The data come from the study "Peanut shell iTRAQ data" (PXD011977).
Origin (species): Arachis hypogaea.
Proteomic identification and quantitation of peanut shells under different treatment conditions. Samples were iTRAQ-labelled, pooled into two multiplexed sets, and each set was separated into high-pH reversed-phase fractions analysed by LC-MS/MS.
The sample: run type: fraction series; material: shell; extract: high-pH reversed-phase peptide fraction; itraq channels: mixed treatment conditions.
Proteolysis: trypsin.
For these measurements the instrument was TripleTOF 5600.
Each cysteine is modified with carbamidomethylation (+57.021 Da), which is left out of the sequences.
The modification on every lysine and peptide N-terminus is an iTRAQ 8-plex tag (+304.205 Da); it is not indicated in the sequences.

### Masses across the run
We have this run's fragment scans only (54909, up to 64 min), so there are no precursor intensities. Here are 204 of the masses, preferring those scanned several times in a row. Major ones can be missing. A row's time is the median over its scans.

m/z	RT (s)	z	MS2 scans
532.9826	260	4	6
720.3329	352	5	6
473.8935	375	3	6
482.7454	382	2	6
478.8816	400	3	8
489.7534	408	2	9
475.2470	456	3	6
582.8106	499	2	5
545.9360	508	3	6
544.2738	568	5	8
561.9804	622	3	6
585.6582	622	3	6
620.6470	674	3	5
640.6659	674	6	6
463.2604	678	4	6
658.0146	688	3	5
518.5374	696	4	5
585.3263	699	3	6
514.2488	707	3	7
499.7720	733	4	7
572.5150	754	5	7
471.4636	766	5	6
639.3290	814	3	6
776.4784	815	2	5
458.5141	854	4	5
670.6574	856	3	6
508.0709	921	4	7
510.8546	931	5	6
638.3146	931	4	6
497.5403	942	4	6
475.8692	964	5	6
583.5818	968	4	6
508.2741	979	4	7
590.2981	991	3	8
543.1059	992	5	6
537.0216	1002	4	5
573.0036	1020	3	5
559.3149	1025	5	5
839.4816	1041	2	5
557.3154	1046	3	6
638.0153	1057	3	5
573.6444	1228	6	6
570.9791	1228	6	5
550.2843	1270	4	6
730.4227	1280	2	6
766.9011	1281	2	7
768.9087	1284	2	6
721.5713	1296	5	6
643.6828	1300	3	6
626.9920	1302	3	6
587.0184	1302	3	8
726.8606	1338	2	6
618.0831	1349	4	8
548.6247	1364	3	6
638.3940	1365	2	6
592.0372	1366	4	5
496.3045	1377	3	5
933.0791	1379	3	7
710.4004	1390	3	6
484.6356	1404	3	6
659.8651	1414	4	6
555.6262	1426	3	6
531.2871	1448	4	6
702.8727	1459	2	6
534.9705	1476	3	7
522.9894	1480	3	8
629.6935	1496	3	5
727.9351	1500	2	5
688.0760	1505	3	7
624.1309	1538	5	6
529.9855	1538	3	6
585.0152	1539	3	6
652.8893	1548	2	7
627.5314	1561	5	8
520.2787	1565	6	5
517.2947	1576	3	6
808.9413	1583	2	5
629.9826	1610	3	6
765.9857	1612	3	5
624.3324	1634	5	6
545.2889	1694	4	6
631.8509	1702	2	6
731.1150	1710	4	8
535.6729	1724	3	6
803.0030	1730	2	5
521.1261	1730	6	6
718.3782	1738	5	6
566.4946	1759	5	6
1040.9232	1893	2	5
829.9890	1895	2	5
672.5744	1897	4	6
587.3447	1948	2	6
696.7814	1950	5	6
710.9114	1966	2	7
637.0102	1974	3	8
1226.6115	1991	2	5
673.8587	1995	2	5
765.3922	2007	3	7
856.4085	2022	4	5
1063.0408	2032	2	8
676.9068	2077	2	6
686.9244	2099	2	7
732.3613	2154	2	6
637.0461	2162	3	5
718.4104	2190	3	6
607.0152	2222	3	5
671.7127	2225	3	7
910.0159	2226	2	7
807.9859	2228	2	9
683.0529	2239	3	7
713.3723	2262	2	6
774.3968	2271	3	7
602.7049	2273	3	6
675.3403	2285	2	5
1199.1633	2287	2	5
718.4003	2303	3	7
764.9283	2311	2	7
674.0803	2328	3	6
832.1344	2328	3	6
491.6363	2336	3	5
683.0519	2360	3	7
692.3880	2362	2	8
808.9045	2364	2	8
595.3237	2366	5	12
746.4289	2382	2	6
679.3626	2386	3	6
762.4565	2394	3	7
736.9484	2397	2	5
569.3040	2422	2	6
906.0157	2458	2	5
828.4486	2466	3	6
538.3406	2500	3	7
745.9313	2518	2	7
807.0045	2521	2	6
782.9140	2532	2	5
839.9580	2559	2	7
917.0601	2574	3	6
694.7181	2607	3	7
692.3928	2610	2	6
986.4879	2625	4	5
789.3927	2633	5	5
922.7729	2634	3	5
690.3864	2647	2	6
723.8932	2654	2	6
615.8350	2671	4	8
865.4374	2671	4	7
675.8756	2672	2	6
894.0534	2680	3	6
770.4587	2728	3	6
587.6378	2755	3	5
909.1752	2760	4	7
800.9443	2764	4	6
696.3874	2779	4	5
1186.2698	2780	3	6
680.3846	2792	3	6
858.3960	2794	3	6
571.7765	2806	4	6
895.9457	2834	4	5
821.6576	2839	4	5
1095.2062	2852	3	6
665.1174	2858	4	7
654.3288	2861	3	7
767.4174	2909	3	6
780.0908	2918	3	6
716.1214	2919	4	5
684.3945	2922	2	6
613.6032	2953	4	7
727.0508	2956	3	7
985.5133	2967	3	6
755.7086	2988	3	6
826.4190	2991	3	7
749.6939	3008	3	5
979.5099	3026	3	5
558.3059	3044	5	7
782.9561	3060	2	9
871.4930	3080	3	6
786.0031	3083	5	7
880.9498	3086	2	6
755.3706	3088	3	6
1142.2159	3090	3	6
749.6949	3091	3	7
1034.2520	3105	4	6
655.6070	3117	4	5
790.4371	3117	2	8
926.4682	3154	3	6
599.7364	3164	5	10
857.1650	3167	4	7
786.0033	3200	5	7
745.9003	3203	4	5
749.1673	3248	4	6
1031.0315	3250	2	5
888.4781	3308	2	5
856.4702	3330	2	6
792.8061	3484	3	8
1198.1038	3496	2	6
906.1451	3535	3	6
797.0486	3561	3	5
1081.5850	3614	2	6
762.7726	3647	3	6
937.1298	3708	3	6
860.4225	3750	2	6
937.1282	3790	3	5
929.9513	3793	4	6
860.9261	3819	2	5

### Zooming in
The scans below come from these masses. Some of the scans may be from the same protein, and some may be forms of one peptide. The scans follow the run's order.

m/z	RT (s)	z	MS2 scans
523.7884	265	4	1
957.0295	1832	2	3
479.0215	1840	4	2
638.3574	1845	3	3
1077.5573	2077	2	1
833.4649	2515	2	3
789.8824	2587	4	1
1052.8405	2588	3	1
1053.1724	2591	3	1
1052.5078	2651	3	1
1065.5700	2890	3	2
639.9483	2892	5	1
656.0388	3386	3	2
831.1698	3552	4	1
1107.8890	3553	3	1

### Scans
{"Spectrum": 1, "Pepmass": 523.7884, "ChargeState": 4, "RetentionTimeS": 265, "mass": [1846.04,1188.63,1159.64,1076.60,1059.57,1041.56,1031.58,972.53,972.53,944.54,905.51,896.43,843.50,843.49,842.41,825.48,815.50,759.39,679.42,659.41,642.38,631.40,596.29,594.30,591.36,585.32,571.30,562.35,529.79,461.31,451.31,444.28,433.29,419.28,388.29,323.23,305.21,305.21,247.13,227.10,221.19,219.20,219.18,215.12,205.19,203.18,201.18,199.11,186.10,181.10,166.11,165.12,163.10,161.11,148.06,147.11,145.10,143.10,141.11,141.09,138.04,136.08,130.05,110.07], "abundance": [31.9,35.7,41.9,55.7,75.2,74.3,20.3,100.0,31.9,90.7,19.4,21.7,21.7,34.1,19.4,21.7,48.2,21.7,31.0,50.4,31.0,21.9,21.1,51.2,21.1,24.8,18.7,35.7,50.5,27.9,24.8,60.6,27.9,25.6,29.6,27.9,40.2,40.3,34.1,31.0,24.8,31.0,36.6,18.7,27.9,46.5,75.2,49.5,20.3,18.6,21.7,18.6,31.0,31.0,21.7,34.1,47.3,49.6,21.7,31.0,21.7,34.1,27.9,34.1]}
Call: RPTPSESQPEKVE (0.99)
Fragment assignments:
mz,ion
247.13,y(2)
305.21,whole tag
461.31,b(1)
585.32,b(8)-H2O^2
642.38,b(3)-NH3
659.41,b(3)
679.42,y(3)
759.39,y(11)-NH3^2
815.50,a(5)
825.48,b(5)-H2O
843.50,b(5)
905.51,y(5)
944.54,a(6)
972.53,b(6)
1041.56,b(7)-H2O
1059.57,b(7)
1846.04,b(11)

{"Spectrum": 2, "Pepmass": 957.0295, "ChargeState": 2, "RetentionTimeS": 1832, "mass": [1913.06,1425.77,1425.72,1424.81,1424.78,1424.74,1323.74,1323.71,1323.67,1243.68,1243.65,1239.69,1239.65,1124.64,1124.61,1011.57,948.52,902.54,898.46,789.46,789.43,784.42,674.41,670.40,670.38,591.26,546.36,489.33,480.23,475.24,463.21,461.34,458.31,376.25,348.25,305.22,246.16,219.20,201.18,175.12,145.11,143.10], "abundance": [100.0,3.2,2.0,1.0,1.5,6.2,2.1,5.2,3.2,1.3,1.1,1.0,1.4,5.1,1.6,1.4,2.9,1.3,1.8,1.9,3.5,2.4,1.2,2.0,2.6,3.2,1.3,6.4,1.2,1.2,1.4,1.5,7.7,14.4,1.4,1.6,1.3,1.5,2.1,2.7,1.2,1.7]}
Call: AIGQDLLNNPDLVAR (0.99)
Fragment assignments:
mz,ion
175.12,y(1)
246.16,y(2)
348.25,a(1)
376.25,b(1)
458.31,y(4)
461.34,a(2)
489.33,b(2)
546.36,b(3)
670.38,y(6)
674.41,b(4)
784.42,y(7)
789.43,b(5)
898.46,y(8)
902.54,b(6)
948.52,precursor-NH3^2
1011.57,y(9)
1124.64,y(10)
1239.65,y(11)
1243.68,b(9)
1323.71,b(10)-NH3
1424.74,y(13)
1913.06,precursor

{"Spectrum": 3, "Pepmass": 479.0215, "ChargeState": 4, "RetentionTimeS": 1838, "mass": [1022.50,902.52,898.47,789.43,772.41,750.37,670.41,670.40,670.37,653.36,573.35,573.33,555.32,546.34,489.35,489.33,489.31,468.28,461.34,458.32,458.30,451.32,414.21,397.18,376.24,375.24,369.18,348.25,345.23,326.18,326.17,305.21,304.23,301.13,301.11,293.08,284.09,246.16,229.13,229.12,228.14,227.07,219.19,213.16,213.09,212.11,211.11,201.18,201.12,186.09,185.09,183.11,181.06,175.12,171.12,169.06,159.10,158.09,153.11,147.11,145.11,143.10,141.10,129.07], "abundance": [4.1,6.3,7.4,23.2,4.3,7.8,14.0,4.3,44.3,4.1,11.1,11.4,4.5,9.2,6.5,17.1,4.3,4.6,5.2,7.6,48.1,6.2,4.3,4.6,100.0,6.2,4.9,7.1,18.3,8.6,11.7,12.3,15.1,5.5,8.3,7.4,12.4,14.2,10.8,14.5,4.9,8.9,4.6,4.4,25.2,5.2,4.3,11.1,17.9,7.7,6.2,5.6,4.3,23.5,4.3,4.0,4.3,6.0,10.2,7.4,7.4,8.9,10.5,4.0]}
Same neutral mass as scan 2, at another charge and at about the same time. Recurring here: that scan's b(1), b(2), b(5), b(6), y(1), y(2), y(4) and y(8).
Call: AIGQDLLNNPDLVAR (0.99)
Fragment assignments:
mz,ion
158.09,y(1)-NH3
175.12,y(1)
186.09,internal GQ
213.09,internal PD
229.13,y(2)-NH3
246.16,y(2)
301.11,internal GQD
305.21,whole tag
326.17,internal PDL
345.23,y(3)
348.25,a(1)
376.24,b(1)
458.30,y(4)
461.34,a(2)
489.33,b(2)
546.34,b(3)
555.32,y(5)-H2O
573.33,y(5)
653.36,y(6)-NH3
670.40,y(6)
772.41,b(5)-NH3
789.43,b(5)
898.47,y(8)
902.52,b(6)

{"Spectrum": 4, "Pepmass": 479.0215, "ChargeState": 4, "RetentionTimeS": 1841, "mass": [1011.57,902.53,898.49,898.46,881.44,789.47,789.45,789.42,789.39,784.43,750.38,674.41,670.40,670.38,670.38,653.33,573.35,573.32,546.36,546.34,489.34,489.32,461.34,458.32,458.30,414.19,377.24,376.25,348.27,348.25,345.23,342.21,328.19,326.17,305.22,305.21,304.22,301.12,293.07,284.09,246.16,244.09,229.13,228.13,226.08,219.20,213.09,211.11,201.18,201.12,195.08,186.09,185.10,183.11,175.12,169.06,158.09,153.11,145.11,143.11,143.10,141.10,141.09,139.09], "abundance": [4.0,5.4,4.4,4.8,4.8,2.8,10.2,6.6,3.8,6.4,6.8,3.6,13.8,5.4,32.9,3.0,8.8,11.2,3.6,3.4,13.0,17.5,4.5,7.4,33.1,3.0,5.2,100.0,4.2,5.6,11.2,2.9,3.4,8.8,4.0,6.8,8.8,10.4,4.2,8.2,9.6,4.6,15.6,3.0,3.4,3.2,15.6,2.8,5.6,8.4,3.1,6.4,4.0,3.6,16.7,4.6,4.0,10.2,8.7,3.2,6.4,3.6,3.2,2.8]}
The same precursor as scan 3 and at about the same time. Shared peaks include that scan's b(5), b(6), y(1), y(2), y(3), y(4), y(6) and y(8).
Call: AIGQDLLNNPDLVAR (0.99)
Fragment assignments:
mz,ion
158.09,y(1)-NH3
175.12,y(1)
213.09,internal PD
228.13,internal LN
229.13,y(2)-NH3
244.09,internal QD
246.16,y(2)
301.12,internal GQD
326.17,internal PDL
345.23,y(3)
376.25,b(1)
458.30,y(4)
461.34,a(2)
546.36,b(3)
670.38,y(6)
674.41,b(4)
784.43,y(7)
789.45,b(5)
881.44,y(8)-NH3
898.46,y(8)
902.53,b(6)
1011.57,y(9)

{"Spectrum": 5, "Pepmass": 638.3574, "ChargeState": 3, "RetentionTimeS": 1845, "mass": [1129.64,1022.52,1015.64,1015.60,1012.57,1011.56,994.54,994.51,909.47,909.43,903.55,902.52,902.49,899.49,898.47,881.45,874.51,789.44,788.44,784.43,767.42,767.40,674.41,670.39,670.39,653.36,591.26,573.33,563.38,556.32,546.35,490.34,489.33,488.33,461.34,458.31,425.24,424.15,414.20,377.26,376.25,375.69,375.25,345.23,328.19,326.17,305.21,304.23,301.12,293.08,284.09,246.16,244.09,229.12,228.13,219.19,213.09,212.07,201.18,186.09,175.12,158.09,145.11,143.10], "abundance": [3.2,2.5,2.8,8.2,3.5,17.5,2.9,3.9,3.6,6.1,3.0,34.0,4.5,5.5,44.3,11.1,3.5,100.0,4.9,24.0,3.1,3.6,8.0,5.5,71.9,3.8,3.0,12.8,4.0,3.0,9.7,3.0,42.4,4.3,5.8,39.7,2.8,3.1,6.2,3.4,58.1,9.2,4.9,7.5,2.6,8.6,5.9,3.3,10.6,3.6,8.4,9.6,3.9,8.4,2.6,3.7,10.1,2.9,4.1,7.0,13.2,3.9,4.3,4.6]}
Same neutral mass as scan 2, in a different charge state and at about the same time. The peaks in common include that scan's b(6), y(1), y(2), y(4), y(6), y(7), y(8) and y(9).
Call: AIGQDLLNNPDLVAR (0.99)
Fragment assignments:
mz,ion
158.09,y(1)-NH3
175.12,y(1)
186.09,internal GQ
213.09,internal PD
228.13,internal LN
229.12,y(2)-NH3
244.09,internal QD
246.16,y(2)
301.12,internal GQD
305.21,whole tag
326.17,internal PDL
328.19,y(3)-NH3
345.23,y(3)
376.25,b(1)
414.20,internal IGQD
425.24,internal PDLV
458.31,y(4)
461.34,a(2)
489.33,b(2)
546.35,b(3)
556.32,y(5)-NH3
573.33,y(5)
653.36,y(6)-NH3
670.39,y(6)
674.41,b(4)
767.40,y(7)-NH3
784.43,y(7)
789.44,b(5)
881.45,y(8)-NH3
898.47,y(8)
902.52,b(6)
994.54,y(9)-NH3
1011.56,y(9)
1015.60,b(7)
1129.64,b(8)

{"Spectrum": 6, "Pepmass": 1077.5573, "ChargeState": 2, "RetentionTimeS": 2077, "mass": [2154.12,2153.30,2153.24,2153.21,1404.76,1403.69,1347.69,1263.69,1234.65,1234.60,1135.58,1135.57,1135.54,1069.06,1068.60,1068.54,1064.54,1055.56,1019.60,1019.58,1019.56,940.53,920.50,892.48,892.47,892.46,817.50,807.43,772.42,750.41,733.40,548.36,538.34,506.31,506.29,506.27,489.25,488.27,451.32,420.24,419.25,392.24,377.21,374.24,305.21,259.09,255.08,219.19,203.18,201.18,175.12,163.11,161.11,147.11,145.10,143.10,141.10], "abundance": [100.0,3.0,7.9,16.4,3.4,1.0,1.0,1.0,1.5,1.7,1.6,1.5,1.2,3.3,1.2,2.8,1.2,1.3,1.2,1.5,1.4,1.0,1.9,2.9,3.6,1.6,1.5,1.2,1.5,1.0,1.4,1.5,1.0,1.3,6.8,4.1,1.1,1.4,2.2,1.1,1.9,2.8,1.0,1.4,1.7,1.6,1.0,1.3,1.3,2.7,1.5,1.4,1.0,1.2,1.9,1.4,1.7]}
Call: SNPFGLVQDSELSVTTR (0.99)
Fragment assignments:
mz,ion
175.12,y(1)
377.21,y(3)
392.24,b(1)
488.27,b(2)-H2O
506.29,b(2)
750.41,b(4)
807.43,b(5)
892.47,y(8)
920.50,b(6)
1019.58,b(7)
1069.06,precursor-NH3^2
1135.57,y(10)
1234.65,y(11)
1347.69,y(12)
1404.76,y(13)
2154.12,precursor

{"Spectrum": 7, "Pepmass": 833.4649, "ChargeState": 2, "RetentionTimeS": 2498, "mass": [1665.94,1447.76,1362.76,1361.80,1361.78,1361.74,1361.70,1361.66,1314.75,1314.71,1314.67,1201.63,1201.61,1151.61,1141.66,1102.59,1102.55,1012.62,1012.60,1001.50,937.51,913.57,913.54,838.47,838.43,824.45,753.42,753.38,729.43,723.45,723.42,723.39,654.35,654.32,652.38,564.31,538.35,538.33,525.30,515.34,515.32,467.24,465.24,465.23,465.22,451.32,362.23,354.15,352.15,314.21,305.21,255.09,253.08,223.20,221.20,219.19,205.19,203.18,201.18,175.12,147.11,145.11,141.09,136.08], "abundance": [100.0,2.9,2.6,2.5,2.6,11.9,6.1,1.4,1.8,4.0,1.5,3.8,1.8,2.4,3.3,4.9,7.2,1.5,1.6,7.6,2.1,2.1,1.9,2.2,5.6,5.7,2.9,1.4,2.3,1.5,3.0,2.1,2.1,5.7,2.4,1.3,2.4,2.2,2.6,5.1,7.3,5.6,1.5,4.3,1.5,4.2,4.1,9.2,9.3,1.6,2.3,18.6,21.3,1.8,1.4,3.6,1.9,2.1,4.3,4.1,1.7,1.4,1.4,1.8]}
Call: GYEVAIVDNLIR (0.99)
Fragment assignments:
mz,ion
136.08,imm. Y
175.12,y(1)
362.23,b(1)
515.32,y(4)
525.30,b(2)
654.35,b(3)
729.43,y(6)
753.42,b(4)
824.45,b(5)
913.54,y(8)
937.51,b(6)
1012.62,y(9)
1141.66,y(10)
1151.61,b(8)
1361.74,b(10)-NH3

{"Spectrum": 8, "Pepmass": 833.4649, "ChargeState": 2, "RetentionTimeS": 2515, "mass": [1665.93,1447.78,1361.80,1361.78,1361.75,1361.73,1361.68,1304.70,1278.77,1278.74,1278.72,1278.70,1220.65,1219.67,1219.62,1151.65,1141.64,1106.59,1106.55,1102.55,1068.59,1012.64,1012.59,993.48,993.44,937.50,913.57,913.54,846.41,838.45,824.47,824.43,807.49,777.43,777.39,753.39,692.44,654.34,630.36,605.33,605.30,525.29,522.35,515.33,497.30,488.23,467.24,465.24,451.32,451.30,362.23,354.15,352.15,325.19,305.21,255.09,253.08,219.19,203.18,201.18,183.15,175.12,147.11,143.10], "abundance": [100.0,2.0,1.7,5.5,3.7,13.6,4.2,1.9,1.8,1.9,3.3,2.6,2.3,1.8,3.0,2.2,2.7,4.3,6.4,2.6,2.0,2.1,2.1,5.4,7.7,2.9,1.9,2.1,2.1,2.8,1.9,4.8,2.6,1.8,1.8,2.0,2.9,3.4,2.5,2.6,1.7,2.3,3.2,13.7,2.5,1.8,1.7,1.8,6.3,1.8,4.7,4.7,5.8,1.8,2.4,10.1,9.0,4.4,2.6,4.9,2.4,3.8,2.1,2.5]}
The same precursor as scan 7 and at about the same time. Shared peaks include scan 7's b(2), b(3), y(1), y(4), y(8) and y(10).
Call: GYEVAIVDNLIR (0.99)
Fragment assignments:
mz,ion
175.12,y(1)
497.30,a(2)
515.33,y(4)
525.29,b(2)
630.36,y(5)
654.34,b(3)
824.47,precursor-H2O^2
913.54,y(8)
1141.64,y(10)
1151.65,b(8)
1304.70,y(11)
1361.73,b(10)-NH3
1665.93,precursor

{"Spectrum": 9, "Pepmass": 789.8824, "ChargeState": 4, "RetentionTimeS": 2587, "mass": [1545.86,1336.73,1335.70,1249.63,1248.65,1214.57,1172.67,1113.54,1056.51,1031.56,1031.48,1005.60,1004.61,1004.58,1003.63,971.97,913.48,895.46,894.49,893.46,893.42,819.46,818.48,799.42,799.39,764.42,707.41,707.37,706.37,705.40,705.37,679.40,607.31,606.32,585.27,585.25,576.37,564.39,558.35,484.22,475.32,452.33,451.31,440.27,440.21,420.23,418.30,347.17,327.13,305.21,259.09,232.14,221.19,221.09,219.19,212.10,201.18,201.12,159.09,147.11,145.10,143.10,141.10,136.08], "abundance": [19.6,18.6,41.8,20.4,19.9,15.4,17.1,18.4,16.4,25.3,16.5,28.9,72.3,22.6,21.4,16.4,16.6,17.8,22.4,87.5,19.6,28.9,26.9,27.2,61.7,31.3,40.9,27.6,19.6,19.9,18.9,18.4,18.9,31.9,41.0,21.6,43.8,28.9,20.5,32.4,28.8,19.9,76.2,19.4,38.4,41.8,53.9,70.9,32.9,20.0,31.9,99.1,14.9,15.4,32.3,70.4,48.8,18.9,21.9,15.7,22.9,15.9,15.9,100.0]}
Call: LGTMGEYGTPNIDIEEGYITITHN[Deamidated]GR (0.99)
Fragment assignments:
mz,ion
136.08,imm. Y
232.14,y(2)
347.17,y(3)
418.30,b(1)
440.21,internal PNID
475.32,b(2)
484.22,y(4)
558.35,b(3)-H2O
576.37,b(3)
585.27,y(5)
679.40,a(4)
707.41,b(4)
764.42,b(5)
799.42,y(7)
893.46,b(6)
894.49,y(8)-H2O
895.46,y(8)-NH3
971.97,y(17)^2
1056.51,b(7)
1113.54,b(8)
1214.57,b(9)

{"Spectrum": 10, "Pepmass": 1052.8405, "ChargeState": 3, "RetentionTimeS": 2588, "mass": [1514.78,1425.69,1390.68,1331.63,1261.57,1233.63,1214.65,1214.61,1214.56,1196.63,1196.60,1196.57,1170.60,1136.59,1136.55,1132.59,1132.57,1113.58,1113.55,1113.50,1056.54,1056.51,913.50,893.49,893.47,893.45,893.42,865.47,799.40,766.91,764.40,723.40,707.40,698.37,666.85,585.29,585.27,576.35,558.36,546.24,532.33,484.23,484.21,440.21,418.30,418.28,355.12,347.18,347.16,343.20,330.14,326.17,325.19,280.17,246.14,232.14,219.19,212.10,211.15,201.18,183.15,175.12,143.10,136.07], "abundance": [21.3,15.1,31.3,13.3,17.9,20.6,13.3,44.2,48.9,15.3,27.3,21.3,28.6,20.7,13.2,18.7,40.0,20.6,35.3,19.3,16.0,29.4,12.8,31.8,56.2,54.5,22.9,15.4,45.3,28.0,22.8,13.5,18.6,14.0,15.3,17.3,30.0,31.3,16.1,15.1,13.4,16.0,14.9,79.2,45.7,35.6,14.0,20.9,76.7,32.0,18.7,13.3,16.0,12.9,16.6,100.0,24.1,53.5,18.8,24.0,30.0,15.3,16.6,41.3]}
The same neutral mass as scan 9, at another charge and at about the same time. Recurring here: that scan's b(4), b(6), b(8), y(2), y(3), y(4), y(5) and y(7).
Call: LGTMGEYGTPNIDIEEGYITITHN[Deamidated]GR (0.99)
Fragment assignments:
mz,ion
136.07,imm. Y
175.12,y(1)
212.10,internal PN
232.14,y(2)
325.19,internal PNI
330.14,y(3)-NH3
347.16,y(3)
418.30,b(1)
440.21,internal PNID
484.23,y(4)
558.36,b(3)-H2O
576.35,b(3)
585.27,y(5)
698.37,y(6)
707.40,b(4)
799.40,y(7)
893.47,b(6)
1056.54,b(7)
1113.55,b(8)
1132.57,y(10)
1196.60,b(9)-H2O
1214.61,b(9)
1390.68,y(12)
1425.69,b(11)

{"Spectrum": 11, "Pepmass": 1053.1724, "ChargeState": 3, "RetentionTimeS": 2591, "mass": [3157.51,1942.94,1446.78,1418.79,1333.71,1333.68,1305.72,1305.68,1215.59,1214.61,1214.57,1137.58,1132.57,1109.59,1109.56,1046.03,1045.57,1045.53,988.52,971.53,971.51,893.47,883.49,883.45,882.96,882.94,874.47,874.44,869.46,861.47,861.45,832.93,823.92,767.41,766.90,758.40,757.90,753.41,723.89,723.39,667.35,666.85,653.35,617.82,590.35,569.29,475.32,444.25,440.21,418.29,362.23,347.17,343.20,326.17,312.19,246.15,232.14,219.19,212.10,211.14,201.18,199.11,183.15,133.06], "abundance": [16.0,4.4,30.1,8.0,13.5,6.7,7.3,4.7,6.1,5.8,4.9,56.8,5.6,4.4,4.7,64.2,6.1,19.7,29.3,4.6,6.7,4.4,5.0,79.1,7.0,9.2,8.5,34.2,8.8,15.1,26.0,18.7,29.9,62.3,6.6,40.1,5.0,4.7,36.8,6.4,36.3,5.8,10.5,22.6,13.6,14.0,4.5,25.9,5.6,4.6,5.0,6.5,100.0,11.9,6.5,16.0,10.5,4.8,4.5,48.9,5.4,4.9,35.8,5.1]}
Call: LGTMGEYGTPNIDIEEGYITITHN[Deamidated]GR selected as M+1 (0.50)
Fragment assignments:
mz,ion
232.14,y(2)
347.17,y(3)
418.29,b(1)
475.32,b(2)
893.47,b(6)
1132.57,y(10)
1214.61,b(9)
1942.94,y(17)

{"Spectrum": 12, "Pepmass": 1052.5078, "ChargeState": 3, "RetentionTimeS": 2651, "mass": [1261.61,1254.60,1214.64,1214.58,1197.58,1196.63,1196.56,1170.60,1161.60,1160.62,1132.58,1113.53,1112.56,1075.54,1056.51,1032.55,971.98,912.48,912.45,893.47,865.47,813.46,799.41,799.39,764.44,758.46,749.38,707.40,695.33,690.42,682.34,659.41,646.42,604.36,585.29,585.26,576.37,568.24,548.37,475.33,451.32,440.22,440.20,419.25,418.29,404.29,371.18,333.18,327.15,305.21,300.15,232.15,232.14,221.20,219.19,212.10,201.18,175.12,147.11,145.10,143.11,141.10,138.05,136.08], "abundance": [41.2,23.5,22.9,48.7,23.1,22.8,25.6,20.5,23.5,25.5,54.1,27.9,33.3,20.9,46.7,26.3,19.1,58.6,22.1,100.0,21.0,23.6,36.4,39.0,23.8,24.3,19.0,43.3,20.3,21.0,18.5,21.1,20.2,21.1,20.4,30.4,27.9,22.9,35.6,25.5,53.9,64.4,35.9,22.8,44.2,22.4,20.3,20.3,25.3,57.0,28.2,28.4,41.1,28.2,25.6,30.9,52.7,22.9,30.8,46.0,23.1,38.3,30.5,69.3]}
Against scan 10, the neutral mass is about 1.00 Da lighter. The peaks in common include that scan's b(1), b(3), b(4), b(6), b(9), y(1) and y(2).
Call: LGTMGEYGTPNIDIEEGYITITHNGR (0.75)
Fragment assignments:
mz,ion
136.08,imm. Y
175.12,y(1)
232.14,y(2)
418.29,b(1)
475.33,b(2)
548.37,a(3)
576.37,b(3)
682.34,internal PNIDIE
695.33,y(12)^2
707.40,b(4)
764.44,b(5)
865.47,a(6)
893.47,b(6)
1056.51,b(7)
1196.56,y(21)^2
1214.58,b(9)

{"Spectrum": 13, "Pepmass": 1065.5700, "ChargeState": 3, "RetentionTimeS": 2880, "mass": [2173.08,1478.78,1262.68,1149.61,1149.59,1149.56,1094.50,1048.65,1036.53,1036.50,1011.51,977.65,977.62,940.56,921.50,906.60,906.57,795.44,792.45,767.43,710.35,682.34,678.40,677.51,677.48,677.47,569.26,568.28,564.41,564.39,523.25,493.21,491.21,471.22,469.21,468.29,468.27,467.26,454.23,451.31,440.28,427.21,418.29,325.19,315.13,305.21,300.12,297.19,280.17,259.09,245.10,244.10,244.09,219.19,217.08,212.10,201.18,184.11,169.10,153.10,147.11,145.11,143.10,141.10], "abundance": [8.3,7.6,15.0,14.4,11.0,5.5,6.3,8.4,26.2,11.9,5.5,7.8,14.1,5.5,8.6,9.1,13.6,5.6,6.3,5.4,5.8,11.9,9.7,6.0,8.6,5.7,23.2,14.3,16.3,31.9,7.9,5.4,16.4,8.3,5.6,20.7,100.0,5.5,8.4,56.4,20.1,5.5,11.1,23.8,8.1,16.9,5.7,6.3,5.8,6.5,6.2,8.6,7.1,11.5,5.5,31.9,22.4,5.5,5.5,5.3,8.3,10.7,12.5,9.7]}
Call: YPLNEDLLTDTPNINEAATQLIK (0.99)
Fragment assignments:
mz,ion
305.21,whole tag
315.13,internal NEA
325.19,internal PLN
440.28,a(1)
451.31,y(1)
454.23,internal PLNE
468.27,b(1)
471.22,internal NINE
564.41,y(2)
569.26,internal PLNED
677.48,y(3)
682.34,internal PLNEDL
792.45,b(4)
906.60,y(5)
921.50,b(5)
977.62,y(6)
1036.53,b(6)
1048.65,y(7)
1149.61,b(7)
1262.68,b(8)
1478.78,b(10)

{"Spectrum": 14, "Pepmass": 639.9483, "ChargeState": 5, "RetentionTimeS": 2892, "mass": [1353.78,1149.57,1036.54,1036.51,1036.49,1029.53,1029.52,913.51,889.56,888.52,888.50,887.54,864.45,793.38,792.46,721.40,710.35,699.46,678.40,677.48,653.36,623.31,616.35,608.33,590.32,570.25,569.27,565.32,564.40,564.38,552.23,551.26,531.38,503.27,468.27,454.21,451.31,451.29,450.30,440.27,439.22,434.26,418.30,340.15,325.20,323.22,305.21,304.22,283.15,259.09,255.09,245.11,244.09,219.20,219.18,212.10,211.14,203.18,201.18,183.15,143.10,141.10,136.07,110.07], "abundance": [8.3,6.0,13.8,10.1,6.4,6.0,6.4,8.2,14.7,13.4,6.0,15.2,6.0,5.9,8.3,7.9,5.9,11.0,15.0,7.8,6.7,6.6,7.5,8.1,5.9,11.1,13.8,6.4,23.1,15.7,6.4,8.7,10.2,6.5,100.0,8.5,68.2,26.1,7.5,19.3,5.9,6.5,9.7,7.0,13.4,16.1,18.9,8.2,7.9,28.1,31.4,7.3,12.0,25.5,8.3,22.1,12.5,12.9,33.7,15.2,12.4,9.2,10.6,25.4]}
Call: YPLNEDLLTDTPNINEAATQLIK selected as M+1 (0.80) / YPLNEDLLTDTPNIN[Deamidated]EAATQLIK (0.05)
The 1 Da shift has two readings: isotope or deamidation.
Fragment assignments (top candidate):
mz,ion
136.07,imm. Y
305.21,whole tag
439.22,internal PNIN
440.27,a(1)
451.31,y(1)
468.27,b(1)
564.40,y(2)
565.32,b(2)
677.48,y(3)
678.40,b(3)
792.46,b(4)
889.56,y(5)-NH3
1036.54,b(6)

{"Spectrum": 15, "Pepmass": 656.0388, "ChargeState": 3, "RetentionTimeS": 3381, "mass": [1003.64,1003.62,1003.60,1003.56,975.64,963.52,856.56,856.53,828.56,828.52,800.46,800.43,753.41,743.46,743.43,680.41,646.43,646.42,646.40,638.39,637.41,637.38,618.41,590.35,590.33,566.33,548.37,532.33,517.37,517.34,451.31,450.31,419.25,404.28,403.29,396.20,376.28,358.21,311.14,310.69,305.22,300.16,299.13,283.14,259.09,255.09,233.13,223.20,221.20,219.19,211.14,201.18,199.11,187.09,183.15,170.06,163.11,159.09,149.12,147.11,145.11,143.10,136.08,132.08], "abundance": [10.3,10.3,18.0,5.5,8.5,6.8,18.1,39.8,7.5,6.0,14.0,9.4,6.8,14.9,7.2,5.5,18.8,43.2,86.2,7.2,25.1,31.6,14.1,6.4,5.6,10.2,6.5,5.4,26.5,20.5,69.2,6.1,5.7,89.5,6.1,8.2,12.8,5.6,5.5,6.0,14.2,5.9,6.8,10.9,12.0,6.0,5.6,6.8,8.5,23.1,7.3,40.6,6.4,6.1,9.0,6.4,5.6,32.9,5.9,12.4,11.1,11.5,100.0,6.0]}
Call: VLEPLFYYWK (0.99)
Fragment assignments:
mz,ion
136.08,imm. Y
159.09,imm. W
183.15,internal PL-CO
211.14,internal PL
310.69,y(2)-NH3^2
358.21,internal PLF
376.28,a(1)
404.28,b(1)
451.31,y(1)
517.37,b(2)
618.41,a(3)
637.41,y(2)
646.42,b(3)
743.46,b(4)
800.46,y(3)
856.53,b(5)
963.52,y(4)
1003.60,b(6)

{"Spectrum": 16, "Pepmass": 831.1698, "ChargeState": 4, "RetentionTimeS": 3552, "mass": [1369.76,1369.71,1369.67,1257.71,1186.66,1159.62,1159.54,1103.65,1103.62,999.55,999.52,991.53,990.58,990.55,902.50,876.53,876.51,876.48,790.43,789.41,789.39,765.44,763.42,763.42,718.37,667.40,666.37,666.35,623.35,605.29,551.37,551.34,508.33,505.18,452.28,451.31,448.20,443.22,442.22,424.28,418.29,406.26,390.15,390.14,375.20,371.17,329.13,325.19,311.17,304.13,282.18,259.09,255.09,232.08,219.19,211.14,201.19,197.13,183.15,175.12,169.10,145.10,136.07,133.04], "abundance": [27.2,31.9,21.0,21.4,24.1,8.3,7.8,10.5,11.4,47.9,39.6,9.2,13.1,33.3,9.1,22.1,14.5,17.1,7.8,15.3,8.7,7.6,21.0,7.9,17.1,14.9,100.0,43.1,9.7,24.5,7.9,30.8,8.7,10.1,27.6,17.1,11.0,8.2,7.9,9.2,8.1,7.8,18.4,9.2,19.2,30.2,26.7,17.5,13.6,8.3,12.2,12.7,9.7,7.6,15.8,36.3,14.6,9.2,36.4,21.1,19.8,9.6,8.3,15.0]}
Call: FVDPLNLTAMACPAFPLCPLAITEAER (0.99)
Fragment assignments:
mz,ion
133.04,imm. C(cam)
175.12,y(1)
183.15,internal PL-CO
211.14,internal PL
232.08,internal AC
304.13,internal TAM
325.19,internal PLN
329.13,internal ACP
371.17,internal PLC
375.20,y(3)
424.28,a(1)
452.28,b(1)
551.34,b(2)
605.29,y(5)
666.37,b(3)
718.37,y(6)
763.42,b(4)
789.41,y(7)
876.51,b(5)
902.50,y(8)
990.55,b(6)
999.55,y(9)
1103.65,b(7)
1186.66,b(8)-H2O
1257.71,b(9)-H2O
1369.71,y(12)

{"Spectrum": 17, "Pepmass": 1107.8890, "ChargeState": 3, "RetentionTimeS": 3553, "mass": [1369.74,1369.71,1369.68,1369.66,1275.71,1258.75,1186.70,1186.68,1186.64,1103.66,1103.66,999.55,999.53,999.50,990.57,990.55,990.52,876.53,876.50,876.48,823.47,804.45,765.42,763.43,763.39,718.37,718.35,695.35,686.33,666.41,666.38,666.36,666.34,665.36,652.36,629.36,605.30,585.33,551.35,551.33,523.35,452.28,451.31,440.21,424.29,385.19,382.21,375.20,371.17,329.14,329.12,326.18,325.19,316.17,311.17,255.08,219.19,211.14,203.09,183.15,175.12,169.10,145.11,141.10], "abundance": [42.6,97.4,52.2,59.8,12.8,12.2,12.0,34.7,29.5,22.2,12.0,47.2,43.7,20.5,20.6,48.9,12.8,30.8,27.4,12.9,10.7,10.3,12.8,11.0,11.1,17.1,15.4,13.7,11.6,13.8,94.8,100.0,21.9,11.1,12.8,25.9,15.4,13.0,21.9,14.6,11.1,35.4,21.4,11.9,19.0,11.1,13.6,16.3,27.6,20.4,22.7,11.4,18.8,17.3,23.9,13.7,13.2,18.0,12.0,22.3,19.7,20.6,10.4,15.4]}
Same neutral mass as scan 16, at another charge and at about the same time. Shared peaks include scan 16's b(5), b(6), b(7), y(1), y(3), y(6), y(9) and y(12).
Call: FVDPLNLTAMACPAFPLCPLAITEAER (0.99)
Fragment assignments:
mz,ion
175.12,y(1)
316.17,internal PAF
325.19,internal PLN
371.17,internal PLC
375.20,y(3)
424.29,a(1)
440.21,internal DPLN
452.28,b(1)
523.35,a(2)
551.35,b(2)
666.38,b(3)
686.33,internal PAFPLC
718.37,y(6)
763.43,b(4)
876.50,b(5)
990.55,b(6)
999.55,y(9)
1103.66,b(7)
1186.68,b(8)-H2O
1275.71,b(9)
1369.71,y(12)

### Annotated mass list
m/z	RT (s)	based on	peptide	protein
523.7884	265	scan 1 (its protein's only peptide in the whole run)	RPTPSESQPEKVE	S-adenosylmethionine carrier 1 (A0A444ZXY0) (rests on one peptide)
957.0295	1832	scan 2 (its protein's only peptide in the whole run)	AIGQDLLNNPDLVAR	chitinase (A0A445EU47) (rests on one peptide)
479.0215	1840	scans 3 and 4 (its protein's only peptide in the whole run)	AIGQDLLNNPDLVAR	chitinase (A0A445EU47) (rests on one peptide)
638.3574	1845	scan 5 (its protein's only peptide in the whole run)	AIGQDLLNNPDLVAR	chitinase (A0A445EU47) (rests on one peptide)
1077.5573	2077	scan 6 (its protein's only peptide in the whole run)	SNPFGLVQDSELSVTTR	Large ribosomal subunit protein uL15/eL18 domain-containing protein (A0A445AGT9) (rests on one peptide)
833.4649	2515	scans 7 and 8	GYEVAIVDNLIR	SQD1
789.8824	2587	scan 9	LGTMGEYGTPNIDIEEGYITITHN[Deamidated]GR	SQD1
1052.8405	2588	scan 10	LGTMGEYGTPNIDIEEGYITITHN[Deamidated]GR	SQD1
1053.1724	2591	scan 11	LGTMGEYGTPNIDIEEGYITITHN[Deamidated]GR selected as M+1 (uncertain)	SQD1, if the peptide is right
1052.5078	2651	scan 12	LGTMGEYGTPNIDIEEGYITITHNGR (uncertain)	SQD1, if the peptide is right
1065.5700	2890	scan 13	YPLNEDLLTDTPNINEAATQLIK	Sulfite reductase [ferredoxin], chloroplastic (A0A445A5G2)
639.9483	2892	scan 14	YPLNEDLLTDTPNINEAATQLIK selected as M+1 (uncertain)	Sulfite reductase [ferredoxin], chloroplastic (A0A445A5G2)
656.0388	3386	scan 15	VLEPLFYYWK	Sulfite reductase [ferredoxin], chloroplastic (A0A445A5G2)
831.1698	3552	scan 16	FVDPLNLTAMACPAFPLCPLAITEAER	Sulfite reductase [ferredoxin], chloroplastic (A0A445A5G2)
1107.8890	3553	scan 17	FVDPLNLTAMACPAFPLCPLAITEAER	Sulfite reductase [ferredoxin], chloroplastic (A0A445A5G2)

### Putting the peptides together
- Scans 7, 8, 9 and 10: 2 peptides of UDP-sulfoquinovose synthase (SQD1, H9L6X4). These scans cover residues 107-118 and 225-250 of its 476 residues. Scans 11 and 12 may belong here too.
- Scans 13, 14, 15, 16 and 17: 3 peptides of Sulfite reductase [ferredoxin], chloroplastic (Ahy_B03g067018, A0A445A5G2). These scans cover residues 84-106, 487-513 and 595-604 of its 688 residues.